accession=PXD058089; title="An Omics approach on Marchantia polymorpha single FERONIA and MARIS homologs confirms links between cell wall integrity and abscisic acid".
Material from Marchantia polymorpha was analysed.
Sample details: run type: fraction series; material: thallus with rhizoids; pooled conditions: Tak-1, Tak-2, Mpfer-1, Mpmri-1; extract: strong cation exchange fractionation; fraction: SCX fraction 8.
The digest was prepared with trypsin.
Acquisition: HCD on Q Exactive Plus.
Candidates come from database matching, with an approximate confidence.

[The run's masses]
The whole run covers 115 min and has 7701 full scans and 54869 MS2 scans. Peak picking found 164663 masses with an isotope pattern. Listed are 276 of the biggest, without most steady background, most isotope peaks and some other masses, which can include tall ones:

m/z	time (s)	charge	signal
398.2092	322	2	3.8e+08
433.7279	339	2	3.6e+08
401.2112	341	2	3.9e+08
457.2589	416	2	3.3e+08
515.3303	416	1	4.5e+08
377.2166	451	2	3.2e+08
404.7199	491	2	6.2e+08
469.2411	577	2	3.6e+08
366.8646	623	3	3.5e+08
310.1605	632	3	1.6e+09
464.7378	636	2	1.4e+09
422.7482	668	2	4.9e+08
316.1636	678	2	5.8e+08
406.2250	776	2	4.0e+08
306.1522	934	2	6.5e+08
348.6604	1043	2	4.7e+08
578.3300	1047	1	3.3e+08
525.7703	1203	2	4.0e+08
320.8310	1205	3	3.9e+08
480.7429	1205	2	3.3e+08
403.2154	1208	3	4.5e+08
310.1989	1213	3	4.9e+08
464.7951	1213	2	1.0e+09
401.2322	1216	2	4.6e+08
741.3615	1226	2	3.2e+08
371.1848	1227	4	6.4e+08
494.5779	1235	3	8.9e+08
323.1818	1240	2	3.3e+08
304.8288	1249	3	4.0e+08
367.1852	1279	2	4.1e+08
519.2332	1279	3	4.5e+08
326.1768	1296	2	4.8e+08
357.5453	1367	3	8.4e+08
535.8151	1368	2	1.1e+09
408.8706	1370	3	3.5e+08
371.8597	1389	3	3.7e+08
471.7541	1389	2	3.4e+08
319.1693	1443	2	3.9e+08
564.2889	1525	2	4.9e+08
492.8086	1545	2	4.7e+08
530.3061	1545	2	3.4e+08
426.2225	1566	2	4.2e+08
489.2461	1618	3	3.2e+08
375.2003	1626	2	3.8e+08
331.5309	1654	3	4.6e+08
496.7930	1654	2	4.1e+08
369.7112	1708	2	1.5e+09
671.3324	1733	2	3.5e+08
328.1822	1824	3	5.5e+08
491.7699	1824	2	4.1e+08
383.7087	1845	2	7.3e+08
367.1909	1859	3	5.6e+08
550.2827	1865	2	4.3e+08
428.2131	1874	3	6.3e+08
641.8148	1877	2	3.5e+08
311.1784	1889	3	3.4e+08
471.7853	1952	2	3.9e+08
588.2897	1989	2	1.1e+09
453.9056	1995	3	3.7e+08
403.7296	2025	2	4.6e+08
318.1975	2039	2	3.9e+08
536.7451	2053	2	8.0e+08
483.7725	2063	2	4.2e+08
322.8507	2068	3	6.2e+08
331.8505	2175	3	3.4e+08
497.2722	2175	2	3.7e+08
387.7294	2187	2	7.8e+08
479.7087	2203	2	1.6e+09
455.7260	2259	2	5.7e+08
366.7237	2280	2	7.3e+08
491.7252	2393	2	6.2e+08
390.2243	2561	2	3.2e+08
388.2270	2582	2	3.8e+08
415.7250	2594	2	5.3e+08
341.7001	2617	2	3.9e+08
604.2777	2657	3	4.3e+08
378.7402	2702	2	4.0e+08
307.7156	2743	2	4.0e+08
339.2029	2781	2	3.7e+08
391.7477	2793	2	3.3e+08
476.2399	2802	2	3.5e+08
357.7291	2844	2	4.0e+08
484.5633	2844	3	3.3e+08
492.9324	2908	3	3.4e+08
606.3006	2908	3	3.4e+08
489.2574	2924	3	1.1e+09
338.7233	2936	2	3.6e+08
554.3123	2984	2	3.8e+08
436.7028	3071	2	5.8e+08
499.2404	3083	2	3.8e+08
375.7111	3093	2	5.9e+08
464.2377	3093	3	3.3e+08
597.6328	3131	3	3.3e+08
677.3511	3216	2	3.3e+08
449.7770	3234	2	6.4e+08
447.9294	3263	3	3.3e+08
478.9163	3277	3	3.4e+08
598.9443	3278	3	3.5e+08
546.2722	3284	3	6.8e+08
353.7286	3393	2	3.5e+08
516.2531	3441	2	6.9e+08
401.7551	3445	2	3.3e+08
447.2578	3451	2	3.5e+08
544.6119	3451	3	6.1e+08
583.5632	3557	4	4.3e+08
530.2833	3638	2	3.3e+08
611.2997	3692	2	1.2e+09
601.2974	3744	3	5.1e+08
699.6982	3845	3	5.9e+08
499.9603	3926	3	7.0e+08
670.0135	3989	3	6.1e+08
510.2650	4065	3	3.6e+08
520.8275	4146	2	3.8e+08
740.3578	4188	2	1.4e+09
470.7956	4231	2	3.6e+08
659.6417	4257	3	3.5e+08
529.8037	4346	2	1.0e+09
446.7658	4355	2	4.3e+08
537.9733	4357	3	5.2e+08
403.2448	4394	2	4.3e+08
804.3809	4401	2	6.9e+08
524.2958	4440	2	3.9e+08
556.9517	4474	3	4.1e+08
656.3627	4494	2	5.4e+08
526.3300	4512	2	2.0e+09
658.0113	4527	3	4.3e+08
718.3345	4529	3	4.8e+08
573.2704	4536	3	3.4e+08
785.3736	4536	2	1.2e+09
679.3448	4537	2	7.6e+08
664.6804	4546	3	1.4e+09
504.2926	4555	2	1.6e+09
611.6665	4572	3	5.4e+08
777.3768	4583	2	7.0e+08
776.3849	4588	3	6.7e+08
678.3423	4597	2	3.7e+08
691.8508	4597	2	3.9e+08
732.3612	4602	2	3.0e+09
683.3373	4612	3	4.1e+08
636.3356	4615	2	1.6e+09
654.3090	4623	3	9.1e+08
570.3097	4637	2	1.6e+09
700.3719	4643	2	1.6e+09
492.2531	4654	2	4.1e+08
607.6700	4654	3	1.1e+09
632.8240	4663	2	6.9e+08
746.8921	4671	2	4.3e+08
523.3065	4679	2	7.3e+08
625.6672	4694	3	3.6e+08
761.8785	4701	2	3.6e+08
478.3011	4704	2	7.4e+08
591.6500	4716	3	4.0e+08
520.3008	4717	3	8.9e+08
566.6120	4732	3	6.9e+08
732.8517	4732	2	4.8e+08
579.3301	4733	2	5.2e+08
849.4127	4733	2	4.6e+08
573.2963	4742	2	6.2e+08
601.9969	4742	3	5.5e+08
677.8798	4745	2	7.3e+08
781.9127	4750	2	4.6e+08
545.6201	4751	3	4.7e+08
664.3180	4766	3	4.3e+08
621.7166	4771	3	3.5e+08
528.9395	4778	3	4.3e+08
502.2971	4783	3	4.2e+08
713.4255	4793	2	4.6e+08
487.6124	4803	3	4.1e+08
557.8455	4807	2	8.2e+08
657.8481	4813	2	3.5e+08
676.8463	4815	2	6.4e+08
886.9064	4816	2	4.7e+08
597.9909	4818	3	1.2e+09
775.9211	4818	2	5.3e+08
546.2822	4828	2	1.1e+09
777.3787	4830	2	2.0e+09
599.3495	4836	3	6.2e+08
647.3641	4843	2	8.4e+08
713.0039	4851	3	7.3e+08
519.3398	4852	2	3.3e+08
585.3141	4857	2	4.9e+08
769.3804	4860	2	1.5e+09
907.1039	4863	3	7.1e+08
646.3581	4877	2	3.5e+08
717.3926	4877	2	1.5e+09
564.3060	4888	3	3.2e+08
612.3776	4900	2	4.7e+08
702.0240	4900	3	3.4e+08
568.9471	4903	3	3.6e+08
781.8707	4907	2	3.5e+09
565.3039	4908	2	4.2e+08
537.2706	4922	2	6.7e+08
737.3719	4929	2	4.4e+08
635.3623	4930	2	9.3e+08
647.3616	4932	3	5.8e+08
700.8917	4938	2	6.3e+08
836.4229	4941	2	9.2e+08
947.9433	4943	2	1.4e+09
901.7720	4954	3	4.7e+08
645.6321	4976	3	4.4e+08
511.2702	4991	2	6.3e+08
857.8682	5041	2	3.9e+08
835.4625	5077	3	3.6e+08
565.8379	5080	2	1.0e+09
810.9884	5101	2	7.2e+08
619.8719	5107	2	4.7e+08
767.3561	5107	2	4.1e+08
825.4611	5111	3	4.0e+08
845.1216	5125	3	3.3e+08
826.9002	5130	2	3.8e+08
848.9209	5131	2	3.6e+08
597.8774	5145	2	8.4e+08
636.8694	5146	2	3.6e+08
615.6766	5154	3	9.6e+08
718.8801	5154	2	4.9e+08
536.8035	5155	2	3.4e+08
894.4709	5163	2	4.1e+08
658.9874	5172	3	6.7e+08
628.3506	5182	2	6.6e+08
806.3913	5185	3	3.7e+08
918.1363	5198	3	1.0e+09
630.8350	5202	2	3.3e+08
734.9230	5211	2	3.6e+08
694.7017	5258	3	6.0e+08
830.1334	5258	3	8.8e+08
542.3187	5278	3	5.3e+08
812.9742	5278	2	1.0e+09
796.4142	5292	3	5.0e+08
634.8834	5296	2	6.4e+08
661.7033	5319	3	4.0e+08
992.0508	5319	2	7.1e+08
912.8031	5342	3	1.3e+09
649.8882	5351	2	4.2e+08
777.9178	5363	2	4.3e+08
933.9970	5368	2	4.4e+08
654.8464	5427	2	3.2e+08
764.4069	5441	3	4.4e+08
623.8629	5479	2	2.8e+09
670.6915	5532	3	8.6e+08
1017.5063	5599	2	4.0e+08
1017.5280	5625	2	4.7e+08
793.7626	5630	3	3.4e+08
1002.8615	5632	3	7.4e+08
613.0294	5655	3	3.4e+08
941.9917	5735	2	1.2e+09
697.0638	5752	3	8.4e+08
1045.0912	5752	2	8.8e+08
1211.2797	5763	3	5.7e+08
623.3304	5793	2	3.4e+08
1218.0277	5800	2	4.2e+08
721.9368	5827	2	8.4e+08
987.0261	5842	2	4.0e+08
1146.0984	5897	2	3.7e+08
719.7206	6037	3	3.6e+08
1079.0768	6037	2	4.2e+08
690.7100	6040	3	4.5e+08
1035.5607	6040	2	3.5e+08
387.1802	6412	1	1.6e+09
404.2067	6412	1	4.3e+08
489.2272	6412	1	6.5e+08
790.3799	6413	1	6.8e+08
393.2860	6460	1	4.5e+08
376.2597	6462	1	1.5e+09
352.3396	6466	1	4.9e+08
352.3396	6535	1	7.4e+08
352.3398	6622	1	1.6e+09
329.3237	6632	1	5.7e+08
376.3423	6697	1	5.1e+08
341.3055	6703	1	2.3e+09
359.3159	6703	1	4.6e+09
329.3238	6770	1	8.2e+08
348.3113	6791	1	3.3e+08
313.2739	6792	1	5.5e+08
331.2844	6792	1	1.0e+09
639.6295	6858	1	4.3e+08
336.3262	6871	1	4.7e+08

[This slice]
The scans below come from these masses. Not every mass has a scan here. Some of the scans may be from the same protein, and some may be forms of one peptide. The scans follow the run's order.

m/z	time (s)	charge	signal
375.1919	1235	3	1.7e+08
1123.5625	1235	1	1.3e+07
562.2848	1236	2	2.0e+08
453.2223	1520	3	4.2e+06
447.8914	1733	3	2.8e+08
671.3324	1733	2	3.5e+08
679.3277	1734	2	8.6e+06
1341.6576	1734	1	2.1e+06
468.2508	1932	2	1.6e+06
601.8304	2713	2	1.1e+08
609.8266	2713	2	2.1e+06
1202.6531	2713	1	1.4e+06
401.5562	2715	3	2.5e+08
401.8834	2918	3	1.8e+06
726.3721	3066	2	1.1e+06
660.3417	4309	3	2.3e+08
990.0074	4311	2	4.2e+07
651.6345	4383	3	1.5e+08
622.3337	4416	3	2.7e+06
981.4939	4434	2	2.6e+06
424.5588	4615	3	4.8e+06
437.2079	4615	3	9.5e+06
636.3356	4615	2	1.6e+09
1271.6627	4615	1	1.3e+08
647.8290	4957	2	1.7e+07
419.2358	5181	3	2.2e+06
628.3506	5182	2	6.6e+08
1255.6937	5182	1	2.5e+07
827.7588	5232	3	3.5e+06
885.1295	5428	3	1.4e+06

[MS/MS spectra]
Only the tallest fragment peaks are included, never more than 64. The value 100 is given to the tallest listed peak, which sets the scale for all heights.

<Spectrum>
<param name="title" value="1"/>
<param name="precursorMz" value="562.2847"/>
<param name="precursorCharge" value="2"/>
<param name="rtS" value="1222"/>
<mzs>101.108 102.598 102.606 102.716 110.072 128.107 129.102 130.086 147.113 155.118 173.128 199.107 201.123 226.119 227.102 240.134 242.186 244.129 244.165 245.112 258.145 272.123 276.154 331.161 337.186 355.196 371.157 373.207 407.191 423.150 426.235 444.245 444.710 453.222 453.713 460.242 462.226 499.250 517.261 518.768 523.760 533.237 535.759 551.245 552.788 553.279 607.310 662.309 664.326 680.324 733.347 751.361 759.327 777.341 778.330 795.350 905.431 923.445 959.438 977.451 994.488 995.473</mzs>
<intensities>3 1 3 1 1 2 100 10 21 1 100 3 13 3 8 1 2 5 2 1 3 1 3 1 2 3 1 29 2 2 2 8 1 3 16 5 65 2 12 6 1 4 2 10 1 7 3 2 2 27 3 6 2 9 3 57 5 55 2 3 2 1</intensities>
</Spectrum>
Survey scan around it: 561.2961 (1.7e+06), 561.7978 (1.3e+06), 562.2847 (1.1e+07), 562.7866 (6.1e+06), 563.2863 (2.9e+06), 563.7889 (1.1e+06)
Interpretation: SIKDYGSPEK (secure, 99%)
What each peak is: y1-H2O+ at 129.102 | a2+ at 173.128 | y8++ at 462.226 | y7+ at 795.350 | y8+ at 923.445 | y3+ at 373.207 | y6+ at 680.324 | y1+ at 147.113 | y8-NH3++ at 453.713 | b2+ at 201.123 | y5+ at 517.261 | y1-NH3+ at 130.086 | y7-H2O+ at 777.341 | b4+ at 444.245 | internal PE at 227.102 | prec-H2O++ at 553.279 | b7+ at 751.361 | y9++ at 518.768 | y8-H2O+ at 905.431 | y4+ at 460.242 | internal KD at 244.129 | b9+ at 977.451 | b7-H2O+ at 733.347 | y2+ at 276.154 | y7-NH3+ at 778.330 | internal PE-CO at 199.107 | y3-H2O+ at 355.196 | y8-H2O++ at 453.222 | immonium K at 101.108 | b5+ at 607.310 | y2-H2O+ at 258.145 | internal KDY at 407.191 | y5-H2O+ at 499.250 | y6-H2O+ at 662.309 | internal DYGS at 423.150 | b4-H2O+ at 426.235 | b6+ at 664.326 | internal IK at 242.186 | b9-H2O+ at 959.438 | internal GSPE at 371.157

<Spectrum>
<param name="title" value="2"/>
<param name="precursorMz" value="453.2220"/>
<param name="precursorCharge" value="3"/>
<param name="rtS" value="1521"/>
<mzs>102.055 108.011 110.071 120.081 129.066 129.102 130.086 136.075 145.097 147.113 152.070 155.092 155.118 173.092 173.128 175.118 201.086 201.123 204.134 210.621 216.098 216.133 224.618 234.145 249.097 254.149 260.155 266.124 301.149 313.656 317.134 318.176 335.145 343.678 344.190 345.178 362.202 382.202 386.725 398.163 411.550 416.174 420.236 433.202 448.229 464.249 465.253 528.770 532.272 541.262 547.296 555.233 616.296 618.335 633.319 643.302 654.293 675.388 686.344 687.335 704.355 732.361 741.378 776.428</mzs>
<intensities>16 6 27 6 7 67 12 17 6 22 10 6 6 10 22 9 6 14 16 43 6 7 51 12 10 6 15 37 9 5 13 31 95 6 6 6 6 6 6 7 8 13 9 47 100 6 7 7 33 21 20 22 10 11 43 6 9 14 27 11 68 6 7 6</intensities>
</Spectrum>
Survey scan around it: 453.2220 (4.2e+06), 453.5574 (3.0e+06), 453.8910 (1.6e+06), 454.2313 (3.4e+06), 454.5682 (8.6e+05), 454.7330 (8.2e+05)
Interpretation: no peptide assigned

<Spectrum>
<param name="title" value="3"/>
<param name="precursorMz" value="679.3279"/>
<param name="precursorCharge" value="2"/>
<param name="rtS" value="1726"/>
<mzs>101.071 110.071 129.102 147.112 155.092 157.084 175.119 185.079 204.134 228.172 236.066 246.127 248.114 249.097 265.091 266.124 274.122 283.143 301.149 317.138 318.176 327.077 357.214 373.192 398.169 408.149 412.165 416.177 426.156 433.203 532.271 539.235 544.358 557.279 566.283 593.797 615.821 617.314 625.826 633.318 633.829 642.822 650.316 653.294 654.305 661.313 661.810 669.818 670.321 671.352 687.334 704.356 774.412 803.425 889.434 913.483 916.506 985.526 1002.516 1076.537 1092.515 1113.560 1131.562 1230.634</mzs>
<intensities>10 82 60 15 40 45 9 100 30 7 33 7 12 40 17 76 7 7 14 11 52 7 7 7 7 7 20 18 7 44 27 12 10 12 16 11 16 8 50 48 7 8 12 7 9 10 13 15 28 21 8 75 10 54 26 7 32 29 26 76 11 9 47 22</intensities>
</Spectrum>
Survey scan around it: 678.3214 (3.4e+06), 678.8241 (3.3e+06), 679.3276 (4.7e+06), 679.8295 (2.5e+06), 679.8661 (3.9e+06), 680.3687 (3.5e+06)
Interpretation: H(+15.99)QC(+57.02)IVATVDNGK (uncertain, 55%)
What each peak is: immonium H at 110.071 | y10+ at 1076.537 | y7+ at 704.356 | y1-H2O+ at 129.102 | y8+ at 803.425 | y3+ at 318.176 | y6+ at 633.318 | y4+ at 433.203 | y9+ at 916.506 | y2+ at 204.134 | prec-H2O++ at 670.321 | y5+ at 532.271 | y4-NH3+ at 416.177 | b2-NH3+ at 265.091 | y1+ at 147.112 | y3-NH3+ at 301.149 | y11-H2O++ at 593.797 | immonium Q at 101.071 | b5+ at 654.305 | y7-NH3+ at 687.334 | internal C(+57.02)I-CO at 246.127 | internal C(+57.02)IV at 373.192 | internal C(+57.02)I at 274.122

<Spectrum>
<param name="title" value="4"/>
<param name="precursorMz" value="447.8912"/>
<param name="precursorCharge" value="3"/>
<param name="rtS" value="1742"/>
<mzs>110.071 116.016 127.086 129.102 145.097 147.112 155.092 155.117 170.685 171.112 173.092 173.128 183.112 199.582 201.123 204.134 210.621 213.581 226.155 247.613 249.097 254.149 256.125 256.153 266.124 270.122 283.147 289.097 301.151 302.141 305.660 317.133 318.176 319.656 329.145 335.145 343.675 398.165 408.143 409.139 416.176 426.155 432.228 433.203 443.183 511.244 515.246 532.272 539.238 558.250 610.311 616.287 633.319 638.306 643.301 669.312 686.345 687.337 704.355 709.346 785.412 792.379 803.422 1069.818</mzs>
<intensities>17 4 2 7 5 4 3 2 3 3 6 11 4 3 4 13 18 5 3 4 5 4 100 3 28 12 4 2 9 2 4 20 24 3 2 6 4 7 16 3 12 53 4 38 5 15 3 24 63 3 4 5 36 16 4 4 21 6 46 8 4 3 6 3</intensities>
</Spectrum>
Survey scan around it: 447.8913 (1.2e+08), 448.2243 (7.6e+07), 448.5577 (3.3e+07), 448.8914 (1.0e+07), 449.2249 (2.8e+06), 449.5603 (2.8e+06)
Interpretation: HQC(+57.02)IVATVDNGK (secure, 99%)
What each peak is: b4+ at 539.238 | b3+ at 426.155 | y7+ at 704.355 | y4+ at 433.203 | y6+ at 633.319 | b2+ at 266.124 | y5+ at 532.272 | y3+ at 318.176 | y7-H2O+ at 686.345 | immonium H at 110.071 | b5+ at 638.306 | b3-H2O+ at 408.143 | a4+ at 511.244 | y2+ at 204.134 | y4-NH3+ at 416.176 | b4++ at 270.122 | internal TV-CO at 173.128 | y3-NH3+ at 301.151 | b6+ at 709.346 | y1-H2O+ at 129.102 | y8+ at 803.422 | internal AT at 173.092 | b3++ at 213.581 | y6-NH3+ at 616.287 | internal AT-CO at 145.097 | b2-NH3+ at 249.097 | internal TV at 201.123 | y8-H2O+ at 785.412 | y1+ at 147.112 | y7-H2O++ at 343.675 | a5+ at 610.311 | internal TV-H2O at 183.112 | b7-H2O+ at 792.379 | b5++ at 319.656 | internal VA at 171.112 | y5-NH3+ at 515.246 | internal QC(+57.02) at 289.097 | internal VDN at 329.145

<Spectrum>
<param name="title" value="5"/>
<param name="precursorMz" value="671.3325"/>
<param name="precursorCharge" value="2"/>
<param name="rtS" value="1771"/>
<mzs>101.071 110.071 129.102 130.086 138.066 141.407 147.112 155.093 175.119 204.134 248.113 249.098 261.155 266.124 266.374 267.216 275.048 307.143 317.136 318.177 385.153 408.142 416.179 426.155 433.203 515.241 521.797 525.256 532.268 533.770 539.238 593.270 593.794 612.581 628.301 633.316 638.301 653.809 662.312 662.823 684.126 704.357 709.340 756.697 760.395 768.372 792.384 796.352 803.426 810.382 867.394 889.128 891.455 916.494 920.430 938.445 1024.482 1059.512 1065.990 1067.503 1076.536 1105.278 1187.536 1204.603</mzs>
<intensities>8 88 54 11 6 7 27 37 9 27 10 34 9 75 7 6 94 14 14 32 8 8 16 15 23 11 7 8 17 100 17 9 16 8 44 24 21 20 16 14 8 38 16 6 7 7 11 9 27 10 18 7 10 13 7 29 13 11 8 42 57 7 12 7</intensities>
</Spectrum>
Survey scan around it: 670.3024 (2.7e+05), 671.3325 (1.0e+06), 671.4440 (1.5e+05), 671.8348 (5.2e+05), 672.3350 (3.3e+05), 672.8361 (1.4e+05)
The same neutral mass as scan 4, at another charge and at about the same time. Shared peaks include that scan's y1+, y2+, y3+, y4+, y5+, y6+, y7+ and y8+.
Interpretation: HQC(+57.02)IVATVDNGK (secure, 99%)
What each peak is: immonium H at 110.071 | b2+ at 266.124 | y10+ at 1076.536 | y1-H2O+ at 129.102 | y7+ at 704.357 | b2-NH3+ at 249.098 | y3+ at 318.177 | y8+ at 803.426 | y2+ at 204.134 | y1+ at 147.112 | y6+ at 633.316 | y4+ at 433.203 | b5+ at 638.301 | y5+ at 532.268 | b4+ at 539.238 | b6+ at 709.340 | y4-NH3+ at 416.179 | y11-H2O++ at 593.794 | b3+ at 426.155 | prec-NH3++ at 662.823 | b9+ at 1024.482 | y9+ at 916.494 | y5-NH3+ at 515.241 | b7-H2O+ at 792.384 | y1-NH3+ at 130.086 | y10-NH3+ at 1059.512 | b7+ at 810.382 | b2-H2O+ at 248.113 | b8-H2O+ at 891.455 | immonium Q at 101.071 | b3-H2O+ at 408.142 | y11+ at 1204.603

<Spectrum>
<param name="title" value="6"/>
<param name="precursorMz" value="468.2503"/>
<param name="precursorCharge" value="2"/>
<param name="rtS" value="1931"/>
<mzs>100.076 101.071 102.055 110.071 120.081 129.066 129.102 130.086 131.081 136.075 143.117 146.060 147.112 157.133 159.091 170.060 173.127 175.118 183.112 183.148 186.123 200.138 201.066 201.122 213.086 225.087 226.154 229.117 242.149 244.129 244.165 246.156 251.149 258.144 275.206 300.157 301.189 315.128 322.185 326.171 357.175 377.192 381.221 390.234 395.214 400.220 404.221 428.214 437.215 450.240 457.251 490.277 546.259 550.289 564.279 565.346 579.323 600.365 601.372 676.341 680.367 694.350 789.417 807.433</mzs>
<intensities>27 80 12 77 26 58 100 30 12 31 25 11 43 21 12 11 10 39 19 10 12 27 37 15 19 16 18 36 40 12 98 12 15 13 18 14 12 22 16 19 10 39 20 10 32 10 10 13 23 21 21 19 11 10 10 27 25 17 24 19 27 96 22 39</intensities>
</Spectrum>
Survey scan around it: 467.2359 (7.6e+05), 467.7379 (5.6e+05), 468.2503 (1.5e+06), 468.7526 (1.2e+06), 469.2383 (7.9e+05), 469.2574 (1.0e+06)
Interpretation: no confident match

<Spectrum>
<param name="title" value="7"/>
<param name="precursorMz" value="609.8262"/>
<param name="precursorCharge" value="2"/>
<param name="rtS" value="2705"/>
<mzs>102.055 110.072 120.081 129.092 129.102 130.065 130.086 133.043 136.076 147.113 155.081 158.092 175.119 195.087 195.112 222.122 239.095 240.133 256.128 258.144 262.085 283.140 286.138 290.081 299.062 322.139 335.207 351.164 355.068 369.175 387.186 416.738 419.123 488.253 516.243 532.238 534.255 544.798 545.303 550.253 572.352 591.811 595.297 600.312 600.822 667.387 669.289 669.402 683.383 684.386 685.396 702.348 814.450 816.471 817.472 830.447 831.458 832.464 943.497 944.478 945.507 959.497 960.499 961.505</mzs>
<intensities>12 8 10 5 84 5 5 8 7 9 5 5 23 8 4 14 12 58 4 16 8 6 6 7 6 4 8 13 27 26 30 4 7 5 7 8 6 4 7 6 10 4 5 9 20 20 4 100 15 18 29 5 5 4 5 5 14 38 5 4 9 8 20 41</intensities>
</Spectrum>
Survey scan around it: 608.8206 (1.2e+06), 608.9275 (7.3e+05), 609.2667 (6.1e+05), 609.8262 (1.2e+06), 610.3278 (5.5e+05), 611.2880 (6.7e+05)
Interpretation: EKEFP(+15.99)GQVLR (favoured, 70%)
What each peak is: b2-H2O+ at 240.133 | y8+ at 961.505 | y7+ at 832.464 | b3+ at 387.186 | y6+ at 685.396 | b3-H2O+ at 369.175 | y1+ at 175.119 | prec-H2O++ at 600.822 | b2+ at 258.144 | a1+ at 102.055 | immonium F at 120.081 | y5+ at 572.352 | b4-H2O+ at 516.243 | y9++ at 545.303 | b4+ at 534.255 | y8-H2O+ at 943.497 | y1-NH3+ at 158.092 | y8-NH3+ at 944.478 | y7++ at 416.738

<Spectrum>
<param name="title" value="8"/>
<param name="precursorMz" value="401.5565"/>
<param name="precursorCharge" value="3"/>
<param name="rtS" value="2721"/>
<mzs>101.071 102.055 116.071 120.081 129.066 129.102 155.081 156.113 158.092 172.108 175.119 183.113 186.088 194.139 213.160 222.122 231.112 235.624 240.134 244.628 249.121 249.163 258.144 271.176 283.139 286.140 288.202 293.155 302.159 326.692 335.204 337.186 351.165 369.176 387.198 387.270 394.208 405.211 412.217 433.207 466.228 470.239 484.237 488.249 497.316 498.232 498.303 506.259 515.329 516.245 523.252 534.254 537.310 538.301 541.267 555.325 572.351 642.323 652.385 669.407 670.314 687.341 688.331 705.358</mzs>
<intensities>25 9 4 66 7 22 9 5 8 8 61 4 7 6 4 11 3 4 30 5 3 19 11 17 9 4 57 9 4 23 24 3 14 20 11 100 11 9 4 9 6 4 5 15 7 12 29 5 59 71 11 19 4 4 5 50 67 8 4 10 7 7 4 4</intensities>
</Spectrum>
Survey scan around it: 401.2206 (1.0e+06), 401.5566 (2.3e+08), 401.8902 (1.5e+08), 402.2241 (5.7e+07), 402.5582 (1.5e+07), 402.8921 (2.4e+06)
Interpretation: EKEFPGQVLR (secure, 99%)
What each peak is: y3+ at 387.270 | b4-H2O+ at 516.245 | y5+ at 572.351 | immonium F at 120.081 | y1+ at 175.119 | y4+ at 515.329 | y2+ at 288.202 | y5-NH3+ at 555.325 | b2-H2O+ at 240.134 | y4-NH3+ at 498.303 | immonium Q at 101.071 | y6++ at 335.204 | y6-NH3++ at 326.692 | b3-H2O+ at 369.176 | b4+ at 534.254 | y2-NH3+ at 271.176 | b2+ at 258.144 | y6+ at 669.407 | internal PGQ at 283.139 | a1+ at 102.055 | internal KEF at 405.211 | internal PG at 155.081 | y1-NH3+ at 158.092 | b6-H2O+ at 670.314 | internal GQ at 186.088 | y4-H2O+ at 497.316 | y3++ at 194.139 | b9-NH3++ at 506.259 | internal VL at 213.160 | y9++ at 537.310 | b6+ at 688.331

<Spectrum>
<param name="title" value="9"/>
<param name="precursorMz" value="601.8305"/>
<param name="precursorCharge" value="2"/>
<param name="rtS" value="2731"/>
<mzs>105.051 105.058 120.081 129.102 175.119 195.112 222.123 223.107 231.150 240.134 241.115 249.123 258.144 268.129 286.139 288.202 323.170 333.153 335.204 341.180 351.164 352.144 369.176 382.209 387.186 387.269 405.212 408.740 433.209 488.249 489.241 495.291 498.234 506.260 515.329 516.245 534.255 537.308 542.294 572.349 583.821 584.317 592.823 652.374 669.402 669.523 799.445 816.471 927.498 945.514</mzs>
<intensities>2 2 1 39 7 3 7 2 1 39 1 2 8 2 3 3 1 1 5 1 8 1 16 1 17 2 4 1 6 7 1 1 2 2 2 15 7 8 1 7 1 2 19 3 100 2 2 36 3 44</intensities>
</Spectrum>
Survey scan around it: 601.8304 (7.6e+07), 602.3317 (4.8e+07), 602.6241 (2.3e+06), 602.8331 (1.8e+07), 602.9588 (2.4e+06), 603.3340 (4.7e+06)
The same neutral mass as scan 8, at another charge and at about the same time. Shared peaks include that scan's y1+, y2+, y3+, y4+, y5+, y6+, y6++ and y9++.
Interpretation: EKEFPGQVLR (secure, 99%)
What each peak is: y6+ at 669.402 | y8+ at 945.514 | b2-H2O+ at 240.134 | y7+ at 816.471 | prec-H2O++ at 592.823 | b3+ at 387.186 | b3-H2O+ at 369.176 | b4-H2O+ at 516.245 | y9++ at 537.308 | b2+ at 258.144 | y5+ at 572.349 | b4+ at 534.255 | y1+ at 175.119 | y6++ at 335.204 | internal KEF at 405.212 | y8-H2O+ at 927.498 | y2+ at 288.202 | y6-NH3+ at 652.374 | b9-NH3++ at 506.260 | y3+ at 387.269 | y4+ at 515.329 | y7-NH3+ at 799.445 | internal PGQVL at 495.291 | y7++ at 408.740 | immonium F at 120.081 | internal PGQV at 382.209 | b2-NH3+ at 241.115

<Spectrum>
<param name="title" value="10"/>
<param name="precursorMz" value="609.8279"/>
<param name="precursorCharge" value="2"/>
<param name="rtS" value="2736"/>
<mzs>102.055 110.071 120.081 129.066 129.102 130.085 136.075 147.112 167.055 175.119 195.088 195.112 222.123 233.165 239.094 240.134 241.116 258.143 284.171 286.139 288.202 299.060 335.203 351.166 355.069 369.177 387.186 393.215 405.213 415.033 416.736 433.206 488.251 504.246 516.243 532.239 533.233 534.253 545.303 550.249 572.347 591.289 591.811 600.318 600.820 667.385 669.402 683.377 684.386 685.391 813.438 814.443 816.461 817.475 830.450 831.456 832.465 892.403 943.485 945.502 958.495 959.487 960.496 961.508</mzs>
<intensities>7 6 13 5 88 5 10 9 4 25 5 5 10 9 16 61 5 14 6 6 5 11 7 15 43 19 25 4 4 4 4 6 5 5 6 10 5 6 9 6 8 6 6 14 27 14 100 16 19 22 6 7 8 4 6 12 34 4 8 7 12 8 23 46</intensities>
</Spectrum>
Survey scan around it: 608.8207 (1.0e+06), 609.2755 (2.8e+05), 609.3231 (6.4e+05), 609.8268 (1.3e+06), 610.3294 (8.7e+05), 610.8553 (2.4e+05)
Against scan 8, the neutral mass is about 15.99 Da heavier. Recurring here: scan 8's b2+, b4+, y1+, y2+ and y5+. Moved by the same mass, divided by the ion's charge: scan 8's y6+ to 685.391, y9++ to 545.303.
Interpretation: EKEFP(+15.99)GQVLR (uncertain, 60%)
What each peak is: b2-H2O+ at 240.134 | y8+ at 961.508 | y7+ at 832.465 | prec-H2O++ at 600.820 | y1+ at 175.119 | b3+ at 387.186 | y6+ at 685.391 | b3-H2O+ at 369.177 | b2+ at 258.143 | immonium F at 120.081 | y9++ at 545.303 | y5+ at 572.347 | a1+ at 102.055 | b4+ at 534.253 | b4-H2O+ at 516.243 | y2+ at 288.202 | b2-NH3+ at 241.116 | y7++ at 416.736 | internal KEF at 405.213

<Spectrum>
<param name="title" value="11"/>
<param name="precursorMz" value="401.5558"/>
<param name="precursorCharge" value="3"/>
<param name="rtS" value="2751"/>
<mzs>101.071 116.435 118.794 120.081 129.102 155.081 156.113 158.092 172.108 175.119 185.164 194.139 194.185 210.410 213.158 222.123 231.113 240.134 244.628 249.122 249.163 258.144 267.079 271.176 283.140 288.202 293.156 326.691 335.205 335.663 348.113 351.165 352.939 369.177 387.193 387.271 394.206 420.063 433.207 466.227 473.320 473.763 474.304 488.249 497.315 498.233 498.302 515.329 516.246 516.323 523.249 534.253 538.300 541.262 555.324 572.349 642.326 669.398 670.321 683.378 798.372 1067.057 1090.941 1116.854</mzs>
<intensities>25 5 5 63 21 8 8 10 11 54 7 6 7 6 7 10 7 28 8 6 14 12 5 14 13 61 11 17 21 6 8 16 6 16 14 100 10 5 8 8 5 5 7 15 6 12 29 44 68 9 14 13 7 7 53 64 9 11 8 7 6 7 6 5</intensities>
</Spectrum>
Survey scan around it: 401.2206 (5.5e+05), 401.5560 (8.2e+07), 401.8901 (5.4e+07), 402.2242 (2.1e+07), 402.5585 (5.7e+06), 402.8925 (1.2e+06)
Same neutral mass as scan 9, in a different charge state and at about the same time. Shared peaks include scan 9's b4+, y1+, y2+, y3+, y4+, y5+, y6+ and y6++.
Interpretation: EKEFPGQVLR (secure, 99%)
What each peak is: y3+ at 387.271 | b4-H2O+ at 516.246 | y5+ at 572.349 | immonium F at 120.081 | y2+ at 288.202 | y1+ at 175.119 | y5-NH3+ at 555.324 | y4+ at 515.329 | y4-NH3+ at 498.302 | b2-H2O+ at 240.134 | immonium Q at 101.071 | y6++ at 335.205 | y6-NH3++ at 326.691 | b3-H2O+ at 369.177 | y2-NH3+ at 271.176 | internal PGQ at 283.140 | b4+ at 534.253 | b2+ at 258.144 | y6+ at 669.398 | y1-NH3+ at 158.092 | internal PG at 155.081 | b6-H2O+ at 670.321 | internal VL at 213.158 | internal VL-CO at 185.164 | y3++ at 194.139 | b7-H2O+ at 798.372 | y4-H2O+ at 497.315 | b6-H2O++ at 335.663

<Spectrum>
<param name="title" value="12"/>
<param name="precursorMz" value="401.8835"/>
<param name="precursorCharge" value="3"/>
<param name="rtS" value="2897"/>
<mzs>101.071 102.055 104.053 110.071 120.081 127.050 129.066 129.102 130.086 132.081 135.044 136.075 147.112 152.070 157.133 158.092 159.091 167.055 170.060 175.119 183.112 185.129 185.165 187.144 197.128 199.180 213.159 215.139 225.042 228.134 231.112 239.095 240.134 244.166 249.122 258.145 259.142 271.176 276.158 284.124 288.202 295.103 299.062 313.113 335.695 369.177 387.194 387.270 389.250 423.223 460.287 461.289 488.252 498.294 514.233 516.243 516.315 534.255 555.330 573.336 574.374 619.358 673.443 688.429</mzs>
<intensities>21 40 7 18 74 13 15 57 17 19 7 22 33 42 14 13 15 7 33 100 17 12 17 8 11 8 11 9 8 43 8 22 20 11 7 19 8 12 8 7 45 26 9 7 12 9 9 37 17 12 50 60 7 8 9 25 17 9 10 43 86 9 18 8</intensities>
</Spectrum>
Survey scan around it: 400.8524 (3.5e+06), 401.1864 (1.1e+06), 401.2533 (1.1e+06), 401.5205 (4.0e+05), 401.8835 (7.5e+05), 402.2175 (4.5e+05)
Compared with scan 8, the neutral mass is about 0.98 Da heavier. Shared peaks include that scan's b2+, b4+, y1+, y2+ and y3+. Shifted by that mass, divided by the ion's charge: that scan's y4+ to 516.315, y5+ to 573.336, y6++ to 335.695.
Interpretation: EKEFPGQ(+0.98)VLR (secure, 99%)
What each peak is: y1+ at 175.119 | immonium F at 120.081 | y2+ at 288.202 | y5+ at 573.336 | a1+ at 102.055 | y3+ at 387.270 | b4-H2O+ at 516.243 | b2-H2O+ at 240.134 | b2+ at 258.145 | y4+ at 516.315 | y1-NH3+ at 158.092 | y6++ at 335.695 | y2-NH3+ at 271.176 | b3+ at 387.194 | b3-H2O+ at 369.177 | b4+ at 534.255 | internal PGQ(+0.98) at 284.124

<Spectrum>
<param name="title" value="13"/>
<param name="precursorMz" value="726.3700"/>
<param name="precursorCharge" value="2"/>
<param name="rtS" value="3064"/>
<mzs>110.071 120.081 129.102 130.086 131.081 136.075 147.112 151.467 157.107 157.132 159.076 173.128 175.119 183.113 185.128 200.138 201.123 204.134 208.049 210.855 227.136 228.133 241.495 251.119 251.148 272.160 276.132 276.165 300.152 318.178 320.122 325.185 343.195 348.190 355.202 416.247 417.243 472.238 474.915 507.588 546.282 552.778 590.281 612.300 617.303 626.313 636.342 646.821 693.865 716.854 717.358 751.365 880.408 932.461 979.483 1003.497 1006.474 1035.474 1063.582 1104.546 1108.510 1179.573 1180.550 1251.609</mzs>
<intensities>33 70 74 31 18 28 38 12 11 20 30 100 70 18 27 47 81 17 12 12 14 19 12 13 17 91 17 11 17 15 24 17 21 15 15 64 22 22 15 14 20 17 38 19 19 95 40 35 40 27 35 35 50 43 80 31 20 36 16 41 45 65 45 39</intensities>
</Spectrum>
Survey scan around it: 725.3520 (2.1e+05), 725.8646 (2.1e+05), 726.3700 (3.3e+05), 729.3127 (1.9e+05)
Interpretation: SIFTAEEKEVNGK (secure, 99%)
What each peak is: a2+ at 173.128 | y11++ at 626.313 | b2+ at 201.123 | y1-H2O+ at 129.102 | immonium F at 120.081 | y8+ at 932.461 | y10+ at 1104.546 | y11+ at 1251.609 | y1+ at 147.112 | prec-H2O++ at 717.358 | y9+ at 1003.497 | y1-NH3+ at 130.086 | y4+ at 417.243 | y5+ at 546.282 | y11-H2O++ at 617.303 | b2-H2O+ at 183.113 | y2+ at 204.134 | y10++ at 552.778 | y3+ at 318.178 | b3+ at 348.190

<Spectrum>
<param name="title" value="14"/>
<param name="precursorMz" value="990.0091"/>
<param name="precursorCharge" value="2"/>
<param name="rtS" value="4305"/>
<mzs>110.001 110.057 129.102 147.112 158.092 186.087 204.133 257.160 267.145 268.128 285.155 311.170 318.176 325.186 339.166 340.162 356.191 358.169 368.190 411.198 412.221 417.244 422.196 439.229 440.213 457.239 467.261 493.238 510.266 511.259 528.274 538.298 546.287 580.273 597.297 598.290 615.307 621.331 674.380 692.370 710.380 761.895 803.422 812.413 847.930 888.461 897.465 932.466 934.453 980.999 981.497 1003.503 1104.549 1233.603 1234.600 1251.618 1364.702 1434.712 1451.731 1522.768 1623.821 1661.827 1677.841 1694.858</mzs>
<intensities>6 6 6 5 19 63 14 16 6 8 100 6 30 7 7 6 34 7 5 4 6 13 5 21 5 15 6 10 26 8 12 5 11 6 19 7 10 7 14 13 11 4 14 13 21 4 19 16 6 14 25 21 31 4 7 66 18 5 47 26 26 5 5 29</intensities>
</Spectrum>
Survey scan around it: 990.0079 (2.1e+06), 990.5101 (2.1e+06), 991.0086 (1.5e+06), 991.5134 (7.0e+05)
Relative to scan 13, the neutral mass is about 527.28 Da heavier. The peaks in common include scan 13's y2+, y3+, y4+, y5+, y8+, y9+, y10+ and y11+.
Interpretation: NAVATASIFTAEEKEVNGK (secure, 99%)
What each peak is: b3+ at 285.155 | y11+ at 1251.618 | b2+ at 186.087 | y13+ at 1451.731 | b4+ at 356.191 | y10+ at 1104.549 | y3+ at 318.176 | y16+ at 1694.858 | y15+ at 1623.821 | y14+ at 1522.768 | b6-H2O+ at 510.266 | prec-NH3++ at 981.497 | b5-H2O+ at 439.229 | y16++ at 847.930 | y9+ at 1003.503 | y17++ at 897.465 | b7-H2O+ at 597.297 | a2+ at 158.092 | y12+ at 1364.702 | a3+ at 257.160 | y8+ at 932.466 | b5+ at 457.239 | y6+ at 674.380 | y2+ at 204.133 | y7+ at 803.422 | prec-H2O++ at 980.999 | y4+ at 417.244 | y15++ at 812.413 | b6+ at 528.274 | y5+ at 546.287 | b8-H2O+ at 710.380 | b7+ at 615.307 | b3-NH3+ at 268.128 | y11-NH3+ at 1234.600 | b4-NH3+ at 339.166 | b3-H2O+ at 267.145 | y1-H2O+ at 129.102 | b5-NH3+ at 440.213 | b16+ at 1661.827 | y16-NH3+ at 1677.841 | y1+ at 147.112 | y13-NH3+ at 1434.712 | y11-H2O+ at 1233.603 | y14++ at 761.895

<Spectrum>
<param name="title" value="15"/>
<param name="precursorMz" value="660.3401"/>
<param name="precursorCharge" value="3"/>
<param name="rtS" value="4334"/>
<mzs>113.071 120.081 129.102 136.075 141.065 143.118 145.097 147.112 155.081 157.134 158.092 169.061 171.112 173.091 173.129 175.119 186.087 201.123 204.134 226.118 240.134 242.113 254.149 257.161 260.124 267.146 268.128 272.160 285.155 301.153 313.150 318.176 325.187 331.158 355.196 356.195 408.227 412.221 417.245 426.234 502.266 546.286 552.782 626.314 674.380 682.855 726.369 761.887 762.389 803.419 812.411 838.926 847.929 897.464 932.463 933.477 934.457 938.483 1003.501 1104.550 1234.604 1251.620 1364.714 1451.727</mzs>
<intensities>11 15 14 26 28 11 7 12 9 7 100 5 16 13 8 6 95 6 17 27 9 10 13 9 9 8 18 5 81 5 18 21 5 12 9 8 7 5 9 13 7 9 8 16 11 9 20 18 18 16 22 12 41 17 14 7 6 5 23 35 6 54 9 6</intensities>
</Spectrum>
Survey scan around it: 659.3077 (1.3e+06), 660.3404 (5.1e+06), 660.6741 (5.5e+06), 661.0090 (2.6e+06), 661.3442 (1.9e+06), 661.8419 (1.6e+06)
The same neutral mass as scan 14, in a different charge state and at about the same time. The peaks in common include scan 14's y10+, y11+, y12+, y13+, y14++, y15++, y16++ and y17++.
Interpretation: NAVATASIFTAEEKEVNGK (secure, 99%)
What each peak is: a2+ at 158.092 | b2+ at 186.087 | b3+ at 285.155 | y11+ at 1251.620 | y16++ at 847.929 | y10+ at 1104.550 | y9+ at 1003.501 | y15++ at 812.411 | y3+ at 318.176 | y13++ at 726.369 | b3-NH3+ at 268.128 | y14++ isotope at 762.389 | y14++ at 761.887 | y17++ at 897.464 | y2+ at 204.134 | y7+ at 803.419 | y11++ at 626.314 | internal AV at 171.112 | immonium F at 120.081 | y1-H2O+ at 129.102 | y8+ at 932.463 | internal AT at 173.091 | internal VAT-H2O at 254.149 | y16-H2O++ at 838.926 | internal ATAS at 331.158 | y1+ at 147.112 | internal AV-CO at 143.118 | y6+ at 674.380 | internal TAS-H2O at 242.113 | y5+ at 546.286 | y12++ at 682.855 | internal TAS at 260.124 | y4+ at 417.245 | y12+ at 1364.714 | a3+ at 257.161 | internal AT-H2O at 155.081 | internal SI-CO at 173.129 | b4+ at 356.195 | y10++ at 552.782 | b3-H2O+ at 267.146 | internal AT-CO at 145.097 | internal SI at 201.123 | y11-NH3+ at 1234.604 | y13+ at 1451.727 | internal VAT at 272.160 | b2-NH3+ at 169.061 | y3-NH3+ at 301.153

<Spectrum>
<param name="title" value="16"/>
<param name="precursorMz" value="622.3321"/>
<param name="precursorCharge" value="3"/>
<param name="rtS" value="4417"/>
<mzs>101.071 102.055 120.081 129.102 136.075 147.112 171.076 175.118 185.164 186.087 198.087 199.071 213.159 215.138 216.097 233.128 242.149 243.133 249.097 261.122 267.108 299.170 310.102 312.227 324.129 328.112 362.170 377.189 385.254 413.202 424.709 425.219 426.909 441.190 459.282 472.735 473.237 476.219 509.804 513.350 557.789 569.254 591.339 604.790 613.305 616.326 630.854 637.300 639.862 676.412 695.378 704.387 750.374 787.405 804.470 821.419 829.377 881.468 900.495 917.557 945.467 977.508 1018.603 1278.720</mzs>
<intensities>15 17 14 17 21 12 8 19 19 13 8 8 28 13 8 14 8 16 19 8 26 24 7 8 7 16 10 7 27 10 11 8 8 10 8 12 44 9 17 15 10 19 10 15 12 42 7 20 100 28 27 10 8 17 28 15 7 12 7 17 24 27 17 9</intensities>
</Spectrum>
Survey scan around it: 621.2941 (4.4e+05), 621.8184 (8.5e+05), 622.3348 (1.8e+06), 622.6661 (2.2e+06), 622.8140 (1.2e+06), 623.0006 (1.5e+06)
Interpretation: QSELEPYTLQYKPLR (secure, 99%)
What each peak is: y10++ at 639.862 | prec-H2O+++ at 616.326 | y6+ at 804.470 | y5+ at 676.412 | y3+ at 385.254 | y11-H2O++ at 695.378 | immonium Y at 136.075 | y1+ at 175.118 | b5-H2O+ at 569.254 | y7+ at 917.557 | y8+ at 1018.603 | immonium E at 102.055 | y8++ at 509.804 | internal EL at 243.133 | b3-NH3+ at 328.112 | a1+ at 101.071 | y4+ at 513.350 | internal PY-CO at 233.128 | internal TL at 215.138 | internal PYT at 362.170 | y11++ at 704.387 | y9++ at 591.339 | y10+ at 1278.720 | b2+ at 216.097 | internal LQ at 242.149 | b2-H2O+ at 198.087 | y7++ at 459.282 | internal PY at 261.122 | b2-NH3+ at 199.071 | b7-H2O+ at 829.377 | y10-H2O++ at 630.854

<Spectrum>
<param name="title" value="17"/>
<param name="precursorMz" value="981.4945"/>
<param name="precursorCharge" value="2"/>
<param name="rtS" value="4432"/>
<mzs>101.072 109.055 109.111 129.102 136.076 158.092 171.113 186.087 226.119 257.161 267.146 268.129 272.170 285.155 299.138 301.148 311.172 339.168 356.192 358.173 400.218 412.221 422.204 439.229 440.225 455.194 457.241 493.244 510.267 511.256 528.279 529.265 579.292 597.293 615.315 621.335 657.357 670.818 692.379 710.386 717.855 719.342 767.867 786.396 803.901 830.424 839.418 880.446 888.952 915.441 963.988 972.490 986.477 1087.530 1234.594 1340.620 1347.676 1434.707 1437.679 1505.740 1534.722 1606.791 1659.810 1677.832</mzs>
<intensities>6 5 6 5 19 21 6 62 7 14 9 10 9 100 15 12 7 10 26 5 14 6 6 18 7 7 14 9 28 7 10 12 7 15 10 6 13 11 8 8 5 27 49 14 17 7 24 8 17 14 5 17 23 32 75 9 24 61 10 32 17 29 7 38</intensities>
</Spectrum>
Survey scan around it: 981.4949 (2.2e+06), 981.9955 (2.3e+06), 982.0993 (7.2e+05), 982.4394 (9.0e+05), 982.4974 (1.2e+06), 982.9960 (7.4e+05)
Against scan 15, this peptide measures about 17.02 Da lighter. The peaks in common include scan 15's b2+, b3+ and b4+. Shifted by that mass: that scan's y3+ to 301.148, y4+ to 400.218, y5+ to 529.265, y6+ to 657.357, y7+ to 786.396.
Interpretation: NAVATASIFTAEEKEVN(-17.03)GK (favoured, 70%)
What each peak is: b3+ at 285.155 | y11+ at 1234.594 | b2+ at 186.087 | y13+ at 1434.707 | y16+ at 1677.832 | y10+ at 1087.530 | y14+ at 1505.740 | y15+ at 1606.791 | b6-H2O+ at 510.267 | b4+ at 356.192 | y16++ at 839.418 | y12+ at 1347.676 | y9+ at 986.477 | a2+ at 158.092 | b5-H2O+ at 439.229 | prec-H2O++ at 972.490 | y15++ at 803.901 | y17++ at 888.952 | b7-H2O+ at 597.293 | y4+ at 400.218 | a3+ at 257.161 | y7+ at 786.396 | y8+ at 915.441 | b5+ at 457.241 | y6+ at 657.357 | y3+ at 301.148 | y5+ at 529.265 | b6+ at 528.279 | b4-NH3+ at 339.168 | b7+ at 615.315 | b3-NH3+ at 268.129 | b3-H2O+ at 267.146 | y17-NH3++ at 880.446 | b8-H2O+ at 710.386 | b6-NH3+ at 511.256 | y16-H2O+ at 1659.810 | internal AV at 171.113 | y1-H2O+ at 129.102 | y13++ at 717.855

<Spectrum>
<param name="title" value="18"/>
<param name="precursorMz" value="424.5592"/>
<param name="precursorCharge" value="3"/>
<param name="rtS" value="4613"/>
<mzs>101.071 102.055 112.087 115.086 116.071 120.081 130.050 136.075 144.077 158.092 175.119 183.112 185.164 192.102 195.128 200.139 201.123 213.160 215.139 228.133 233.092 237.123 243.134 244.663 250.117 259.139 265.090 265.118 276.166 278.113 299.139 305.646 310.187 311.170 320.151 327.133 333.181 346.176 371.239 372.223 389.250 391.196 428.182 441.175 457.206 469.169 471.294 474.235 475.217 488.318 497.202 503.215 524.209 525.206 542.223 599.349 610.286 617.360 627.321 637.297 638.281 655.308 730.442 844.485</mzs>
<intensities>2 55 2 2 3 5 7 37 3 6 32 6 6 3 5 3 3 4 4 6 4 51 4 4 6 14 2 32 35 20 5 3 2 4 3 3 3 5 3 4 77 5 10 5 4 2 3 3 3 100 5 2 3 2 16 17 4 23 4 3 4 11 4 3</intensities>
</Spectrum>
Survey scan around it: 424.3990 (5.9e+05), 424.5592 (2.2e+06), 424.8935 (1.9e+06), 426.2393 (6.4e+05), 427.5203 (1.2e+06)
Interpretation: TYYNLEVLTR (secure, 99%)
What each peak is: y4+ at 488.318 | y3+ at 389.250 | immonium E at 102.055 | a2+ at 237.123 | immonium Y at 136.075 | y2+ at 276.166 | b2+ at 265.118 | y1+ at 175.119 | y5+ at 617.360 | internal YN at 278.113 | y5-H2O+ at 599.349 | b4+ at 542.223 | y2-NH3+ at 259.139 | b5+ at 655.308 | b3+ at 428.182 | internal YN-CO at 250.117 | internal NL at 228.133 | internal VL-CO at 185.164 | y1-NH3+ at 158.092 | internal YYN at 441.175 | internal YY-CO at 299.139 | y3++ at 195.128 | internal YNL at 391.196 | y3-NH3+ at 372.223 | internal LT at 215.139 | internal LE at 243.134 | b5-NH3+ at 638.281 | y6+ at 730.442 | y4++ at 244.663 | internal VL at 213.160 | y7+ at 844.485 | internal NL-CO at 200.139 | y4-NH3+ at 471.294 | internal YY at 327.133 | y3-H2O+ at 371.239 | b4-H2O+ at 524.209 | b5-H2O+ at 637.297 | immonium R-NH3 at 112.087

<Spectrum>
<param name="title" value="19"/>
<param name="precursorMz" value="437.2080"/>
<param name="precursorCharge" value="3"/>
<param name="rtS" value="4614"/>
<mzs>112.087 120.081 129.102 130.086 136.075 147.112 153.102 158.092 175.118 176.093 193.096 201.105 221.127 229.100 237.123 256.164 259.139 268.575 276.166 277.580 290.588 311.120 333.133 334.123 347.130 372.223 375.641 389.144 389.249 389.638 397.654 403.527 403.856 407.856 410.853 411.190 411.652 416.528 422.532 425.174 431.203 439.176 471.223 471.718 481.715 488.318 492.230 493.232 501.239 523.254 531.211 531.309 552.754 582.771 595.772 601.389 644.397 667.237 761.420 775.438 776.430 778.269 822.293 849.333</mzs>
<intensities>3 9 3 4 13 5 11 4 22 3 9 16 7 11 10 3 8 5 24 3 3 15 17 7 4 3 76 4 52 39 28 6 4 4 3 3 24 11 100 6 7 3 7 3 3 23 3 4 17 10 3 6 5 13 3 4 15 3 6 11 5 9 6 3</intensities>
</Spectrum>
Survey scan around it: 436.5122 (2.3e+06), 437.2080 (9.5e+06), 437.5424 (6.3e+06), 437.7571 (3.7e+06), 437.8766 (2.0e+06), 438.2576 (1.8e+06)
Against scan 18, this peptide measures about 37.95 Da heavier. Shared peaks include scan 18's y1+, y2+, y3+ and y4+.
Interpretation: TYYNLEVLTR with a calcium ion in place of two protons (+37.947 Da); the site is not settled (probable, 90%)
What each peak is: y3+ at 389.249 | y2+ at 276.166 | y4+ at 488.318 | y1+ at 175.118 | immonium Y at 136.075 | y8++ at 523.254 | a2+ at 237.123 | y2-NH3+ at 259.139 | prec-H2O+++ at 431.203 | b6+ at 822.293 | y9+++ at 403.527 | internal LE(+37.95)VL at 493.232 | y1-NH3+ at 158.092 | immonium R-NH3 at 112.087 | y3-NH3+ at 372.223 | y9-H2O++ at 595.772

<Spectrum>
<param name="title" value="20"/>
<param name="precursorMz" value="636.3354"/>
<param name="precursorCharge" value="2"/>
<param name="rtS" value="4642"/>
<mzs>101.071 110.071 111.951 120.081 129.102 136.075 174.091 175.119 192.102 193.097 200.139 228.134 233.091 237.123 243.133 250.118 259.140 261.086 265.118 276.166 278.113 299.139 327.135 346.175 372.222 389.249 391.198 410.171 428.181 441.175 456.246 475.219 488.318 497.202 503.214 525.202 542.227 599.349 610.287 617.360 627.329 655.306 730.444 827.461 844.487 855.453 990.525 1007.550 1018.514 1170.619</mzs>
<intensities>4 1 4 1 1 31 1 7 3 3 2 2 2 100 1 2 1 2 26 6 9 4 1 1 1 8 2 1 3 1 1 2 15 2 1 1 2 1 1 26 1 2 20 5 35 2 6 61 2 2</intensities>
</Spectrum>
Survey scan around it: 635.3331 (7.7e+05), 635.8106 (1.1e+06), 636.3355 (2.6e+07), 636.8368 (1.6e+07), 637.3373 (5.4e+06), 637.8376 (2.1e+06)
Same neutral mass as scan 18, at another charge and at about the same time. Recurring here: scan 18's b5+, y1+, y2+, y3+, y4+, y5+, y6+ and y7+.
Interpretation: TYYNLEVLTR (secure, 99%)
What each peak is: a2+ at 237.123 | y8+ at 1007.550 | y7+ at 844.487 | immonium Y at 136.075 | b2+ at 265.118 | y5+ at 617.360 | y6+ at 730.444 | y4+ at 488.318 | internal YN at 278.113 | y3+ at 389.249 | y1+ at 175.119 | y8-NH3+ at 990.525 | y2+ at 276.166 | y7-NH3+ at 827.461 | internal YY-CO at 299.139 | b3+ at 428.181 | internal NL at 228.134 | internal YNL at 391.198 | y9+ at 1170.619 | internal YN-CO at 250.118 | internal NL-CO at 200.139 | b4+ at 542.227 | b5+ at 655.306 | b3-H2O+ at 410.171 | prec-H2O++ at 627.329 | y2-NH3+ at 259.140 | internal YY at 327.135 | y5-H2O+ at 599.349 | internal NLEV at 456.246 | internal YYN at 441.175 | b4-NH3+ at 525.202 | internal LE at 243.133 | y3-NH3+ at 372.222

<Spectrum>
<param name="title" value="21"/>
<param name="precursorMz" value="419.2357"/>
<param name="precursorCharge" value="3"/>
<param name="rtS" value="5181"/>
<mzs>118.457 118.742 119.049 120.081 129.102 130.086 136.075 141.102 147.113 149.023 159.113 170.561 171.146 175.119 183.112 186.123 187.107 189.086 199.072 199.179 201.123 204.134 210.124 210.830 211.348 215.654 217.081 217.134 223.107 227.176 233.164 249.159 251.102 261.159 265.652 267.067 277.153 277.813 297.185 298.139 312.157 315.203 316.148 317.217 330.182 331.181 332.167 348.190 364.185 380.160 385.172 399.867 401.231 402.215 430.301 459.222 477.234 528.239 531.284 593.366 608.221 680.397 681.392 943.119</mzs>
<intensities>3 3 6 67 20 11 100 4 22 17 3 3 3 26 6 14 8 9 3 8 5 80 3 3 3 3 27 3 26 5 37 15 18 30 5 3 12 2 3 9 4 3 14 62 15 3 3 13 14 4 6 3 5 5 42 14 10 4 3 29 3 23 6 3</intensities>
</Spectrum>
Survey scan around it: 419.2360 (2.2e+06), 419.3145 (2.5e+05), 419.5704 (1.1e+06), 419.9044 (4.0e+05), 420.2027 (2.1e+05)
Interpretation: FLSEVSYLLGK (secure, 99%)
What each peak is: immonium Y at 136.075 | y2+ at 204.134 | immonium F at 120.081 | y3+ at 317.217 | y4+ at 430.301 | a2+ at 233.164 | b2+ at 261.159 | y5+ at 593.366 | internal SE at 217.081 | internal SY-CO at 223.107 | y6+ at 680.397 | y1+ at 147.113 | y1-H2O+ at 129.102 | internal SY at 251.102 | internal YL-CO at 249.159 | b3-H2O+ at 330.182 | b4-H2O+ at 459.222 | internal SEV at 316.148 | y2-H2O+ at 186.123 | internal SYL at 364.185 | b3+ at 348.190 | internal YL at 277.153 | y1-NH3+ at 130.086 | b4+ at 477.234 | internal SE-CO at 189.086 | internal SEV-H2O at 298.139 | y2-NH3+ at 187.107 | internal LL-CO at 199.179 | internal LS-H2O at 183.112 | internal LS at 201.123 | internal LL at 227.176 | y4++ at 215.654 | y5++ at 297.185 | internal SE-H2O at 199.072 | y3++ at 159.113

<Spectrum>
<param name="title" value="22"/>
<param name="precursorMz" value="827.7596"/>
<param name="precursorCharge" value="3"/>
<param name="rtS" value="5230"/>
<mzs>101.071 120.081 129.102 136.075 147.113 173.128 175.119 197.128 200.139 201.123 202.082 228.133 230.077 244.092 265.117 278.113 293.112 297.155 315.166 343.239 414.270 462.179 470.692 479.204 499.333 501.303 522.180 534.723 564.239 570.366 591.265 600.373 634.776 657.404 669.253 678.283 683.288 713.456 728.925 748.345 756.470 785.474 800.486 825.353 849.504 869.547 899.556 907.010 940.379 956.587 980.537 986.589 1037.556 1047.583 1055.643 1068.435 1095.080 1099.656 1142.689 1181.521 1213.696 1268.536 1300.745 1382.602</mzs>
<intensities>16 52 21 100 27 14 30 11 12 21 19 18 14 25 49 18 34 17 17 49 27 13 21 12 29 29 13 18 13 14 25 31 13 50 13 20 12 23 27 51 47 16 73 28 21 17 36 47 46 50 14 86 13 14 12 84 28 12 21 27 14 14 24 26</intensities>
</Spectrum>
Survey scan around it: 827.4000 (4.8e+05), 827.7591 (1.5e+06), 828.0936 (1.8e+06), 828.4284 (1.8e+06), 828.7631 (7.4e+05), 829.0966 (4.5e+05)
Interpretation: RYEDNFDQLSNLSVSIVSAPVK (secure, 99%)
What each peak is: immonium Y at 136.075 | y10+ at 986.589 | b8+ at 1068.435 | y8+ at 800.486 | immonium F at 120.081 | b12++ at 748.345 | internal YE-CO at 265.117 | b7+ at 940.379 | y9+ at 899.556 | internal YE at 293.112 | y6+ at 600.373 | y5+ at 501.303 | b6+ at 825.353 | b9+ at 1181.521 | y1+ at 147.113 | y4+ at 414.270 | b11+ at 1382.602 | internal DQ at 244.092 | b9++ at 591.265 | y13+ at 1300.745 | y7+ at 713.456 | internal LS at 201.123 | b7++ at 470.692 | y1-H2O+ at 129.102 | b5+ at 678.283 | internal SN at 202.082 | b8++ at 534.723 | internal NL at 228.133 | internal LSN at 315.166 | internal LSN-H2O at 297.155 | immonium Q at 101.071 | internal DN at 230.077 | internal LS-CO at 173.128 | b7-NH3++ at 462.179 | b10++ at 634.776 | internal YEDN at 522.180 | b4+ at 564.239 | internal NL-CO at 200.139 | b11-NH3++ at 683.288 | internal PV at 197.128

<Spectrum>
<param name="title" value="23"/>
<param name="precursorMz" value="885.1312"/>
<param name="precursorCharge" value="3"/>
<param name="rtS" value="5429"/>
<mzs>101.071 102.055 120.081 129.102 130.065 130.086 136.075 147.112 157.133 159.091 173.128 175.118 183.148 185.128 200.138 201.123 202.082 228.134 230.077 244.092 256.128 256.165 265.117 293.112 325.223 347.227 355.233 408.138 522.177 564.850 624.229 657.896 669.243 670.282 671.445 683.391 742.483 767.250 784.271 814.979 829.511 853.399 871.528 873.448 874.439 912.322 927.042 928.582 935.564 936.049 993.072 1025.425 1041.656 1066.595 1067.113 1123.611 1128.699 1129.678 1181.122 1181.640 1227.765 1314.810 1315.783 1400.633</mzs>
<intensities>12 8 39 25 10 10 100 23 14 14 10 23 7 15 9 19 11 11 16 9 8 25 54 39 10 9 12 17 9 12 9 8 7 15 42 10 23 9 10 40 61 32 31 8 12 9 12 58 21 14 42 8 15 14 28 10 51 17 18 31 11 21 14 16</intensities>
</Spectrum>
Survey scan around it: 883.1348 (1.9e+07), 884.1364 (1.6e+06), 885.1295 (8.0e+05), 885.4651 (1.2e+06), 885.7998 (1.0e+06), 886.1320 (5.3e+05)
Interpretation: YEDNFDQLSNLSVSIVSAPVKSIK (secure, 99%)
What each peak is: immonium Y at 136.075 | y8+ at 829.511 | y9+ at 928.582 | a2+ at 265.117 | y11+ at 1128.699 | y6+ at 671.445 | y19++ at 993.072 | y16++ at 814.979 | b2+ at 293.112 | immonium F at 120.081 | y17++ at 871.528 | y1-H2O+ at 129.102 | y1+ at 147.112 | y7+ at 742.483 | y18++ at 935.564 | y13+ at 1314.810 | internal LS at 201.123 | y22++ at 1181.122 | b3+ at 408.138 | internal DN at 230.077 | y10+ at 1041.656 | y20++ at 1066.595 | immonium Q at 101.071 | y18-NH3++ at 927.042 | y11++ at 564.850 | internal SN at 202.082 | y12+ at 1227.765 | internal NL at 228.134 | y21++ at 1123.611 | b6+ at 784.271 | y1-NH3+ at 130.086 | internal PVK at 325.223 | internal LS-CO at 173.128 | internal NL-CO at 200.138 | y3+ at 347.227 | b7+ at 912.322 | internal DQ at 244.092 | b4+ at 522.177 | b6-NH3+ at 767.250 | immonium E at 102.055 | b8+ at 1025.425 | y13++ at 657.896 | internal SAP at 256.128 | b5+ at 669.243

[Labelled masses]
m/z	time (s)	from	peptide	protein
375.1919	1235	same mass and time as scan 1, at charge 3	SIKDYGSPEK	23 kDa subunit of oxygen evolving system of photosystem II (A0A176W9F6)
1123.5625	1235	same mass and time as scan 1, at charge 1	SIKDYGSPEK	23 kDa subunit of oxygen evolving system of photosystem II (A0A176W9F6)
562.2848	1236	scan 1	SIKDYGSPEK	23 kDa subunit of oxygen evolving system of photosystem II (A0A176W9F6)
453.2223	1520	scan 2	unknown	-
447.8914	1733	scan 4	HQC(+57.02)IVATVDNGK	23 kDa subunit of oxygen evolving system of photosystem II (A0A176W9F6)
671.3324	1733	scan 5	HQC(+57.02)IVATVDNGK	23 kDa subunit of oxygen evolving system of photosystem II (A0A176W9F6)
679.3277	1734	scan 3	H(+15.99)QC(+57.02)IVATVDNGK (uncertain)	23 kDa subunit of oxygen evolving system of photosystem II (A0A176W9F6), if the peptide is right
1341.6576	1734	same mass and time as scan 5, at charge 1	HQC(+57.02)IVATVDNGK	23 kDa subunit of oxygen evolving system of photosystem II (A0A176W9F6)
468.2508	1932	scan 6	unknown	-
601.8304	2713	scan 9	EKEFPGQVLR	23 kDa subunit of oxygen evolving system of photosystem II (A0A176W9F6)
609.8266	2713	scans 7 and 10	EKEFP(+15.99)GQVLR (uncertain)	23 kDa subunit of oxygen evolving system of photosystem II (A0A176W9F6), if the peptide is right
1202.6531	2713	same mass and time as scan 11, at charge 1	EKEFPGQVLR	23 kDa subunit of oxygen evolving system of photosystem II (A0A176W9F6)
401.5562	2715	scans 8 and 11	EKEFPGQVLR	23 kDa subunit of oxygen evolving system of photosystem II (A0A176W9F6)
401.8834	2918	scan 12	EKEFPGQ(+0.98)VLR	23 kDa subunit of oxygen evolving system of photosystem II (A0A176W9F6)
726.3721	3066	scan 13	SIFTAEEKEVNGK	23 kDa subunit of oxygen evolving system of photosystem II (A0A176W9F6)
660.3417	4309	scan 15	NAVATASIFTAEEKEVNGK	23 kDa subunit of oxygen evolving system of photosystem II (A0A176W9F6)
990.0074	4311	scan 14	NAVATASIFTAEEKEVNGK	23 kDa subunit of oxygen evolving system of photosystem II (A0A176W9F6)
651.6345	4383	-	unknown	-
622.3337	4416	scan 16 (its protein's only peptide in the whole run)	QSELEPYTLQYKPLR	Uncharacterized protein (A0AAF6ASC9) (rests on one peptide)
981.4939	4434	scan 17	NAVATASIFTAEEKEVN(-17.03)GK (uncertain)	23 kDa subunit of oxygen evolving system of photosystem II (A0A176W9F6), if the peptide is right
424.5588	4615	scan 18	TYYNLEVLTR	23 kDa subunit of oxygen evolving system of photosystem II (A0A176W9F6)
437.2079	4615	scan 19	TYYNLEVLTR with a calcium ion in place of two protons (+37.947 Da) (unlocalised)	23 kDa subunit of oxygen evolving system of photosystem II (A0A176W9F6)
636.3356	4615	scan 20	TYYNLEVLTR	23 kDa subunit of oxygen evolving system of photosystem II (A0A176W9F6)
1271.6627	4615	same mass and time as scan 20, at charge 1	TYYNLEVLTR	23 kDa subunit of oxygen evolving system of photosystem II (A0A176W9F6)
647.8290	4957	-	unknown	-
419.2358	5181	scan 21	FLSEVSYLLGK	23 kDa subunit of oxygen evolving system of photosystem II (A0A176W9F6)
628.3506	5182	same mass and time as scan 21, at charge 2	FLSEVSYLLGK	23 kDa subunit of oxygen evolving system of photosystem II (A0A176W9F6)
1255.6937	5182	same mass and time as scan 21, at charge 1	FLSEVSYLLGK	23 kDa subunit of oxygen evolving system of photosystem II (A0A176W9F6)
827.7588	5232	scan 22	RYEDNFDQLSNLSVSIVSAPVK	23 kDa subunit of oxygen evolving system of photosystem II (A0A176W9F6)
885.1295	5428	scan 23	YEDNFDQLSNLSVSIVSAPVKSIK	23 kDa subunit of oxygen evolving system of photosystem II (A0A176W9F6)

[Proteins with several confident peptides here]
- Scans 1, 4, 5, 8, 9, 11, 12, 13, 14, 15, 18, 19, 20, 21, 22 and 23: 9 peptides of 23 kDa subunit of oxygen evolving system of photosystem II (AXG93_509s1060, A0A176W9F6). These scans cover residues 260-311, 327-355 and 365-376 of its 407 residues. Scans 3, 7, 10 and 17 may belong here too.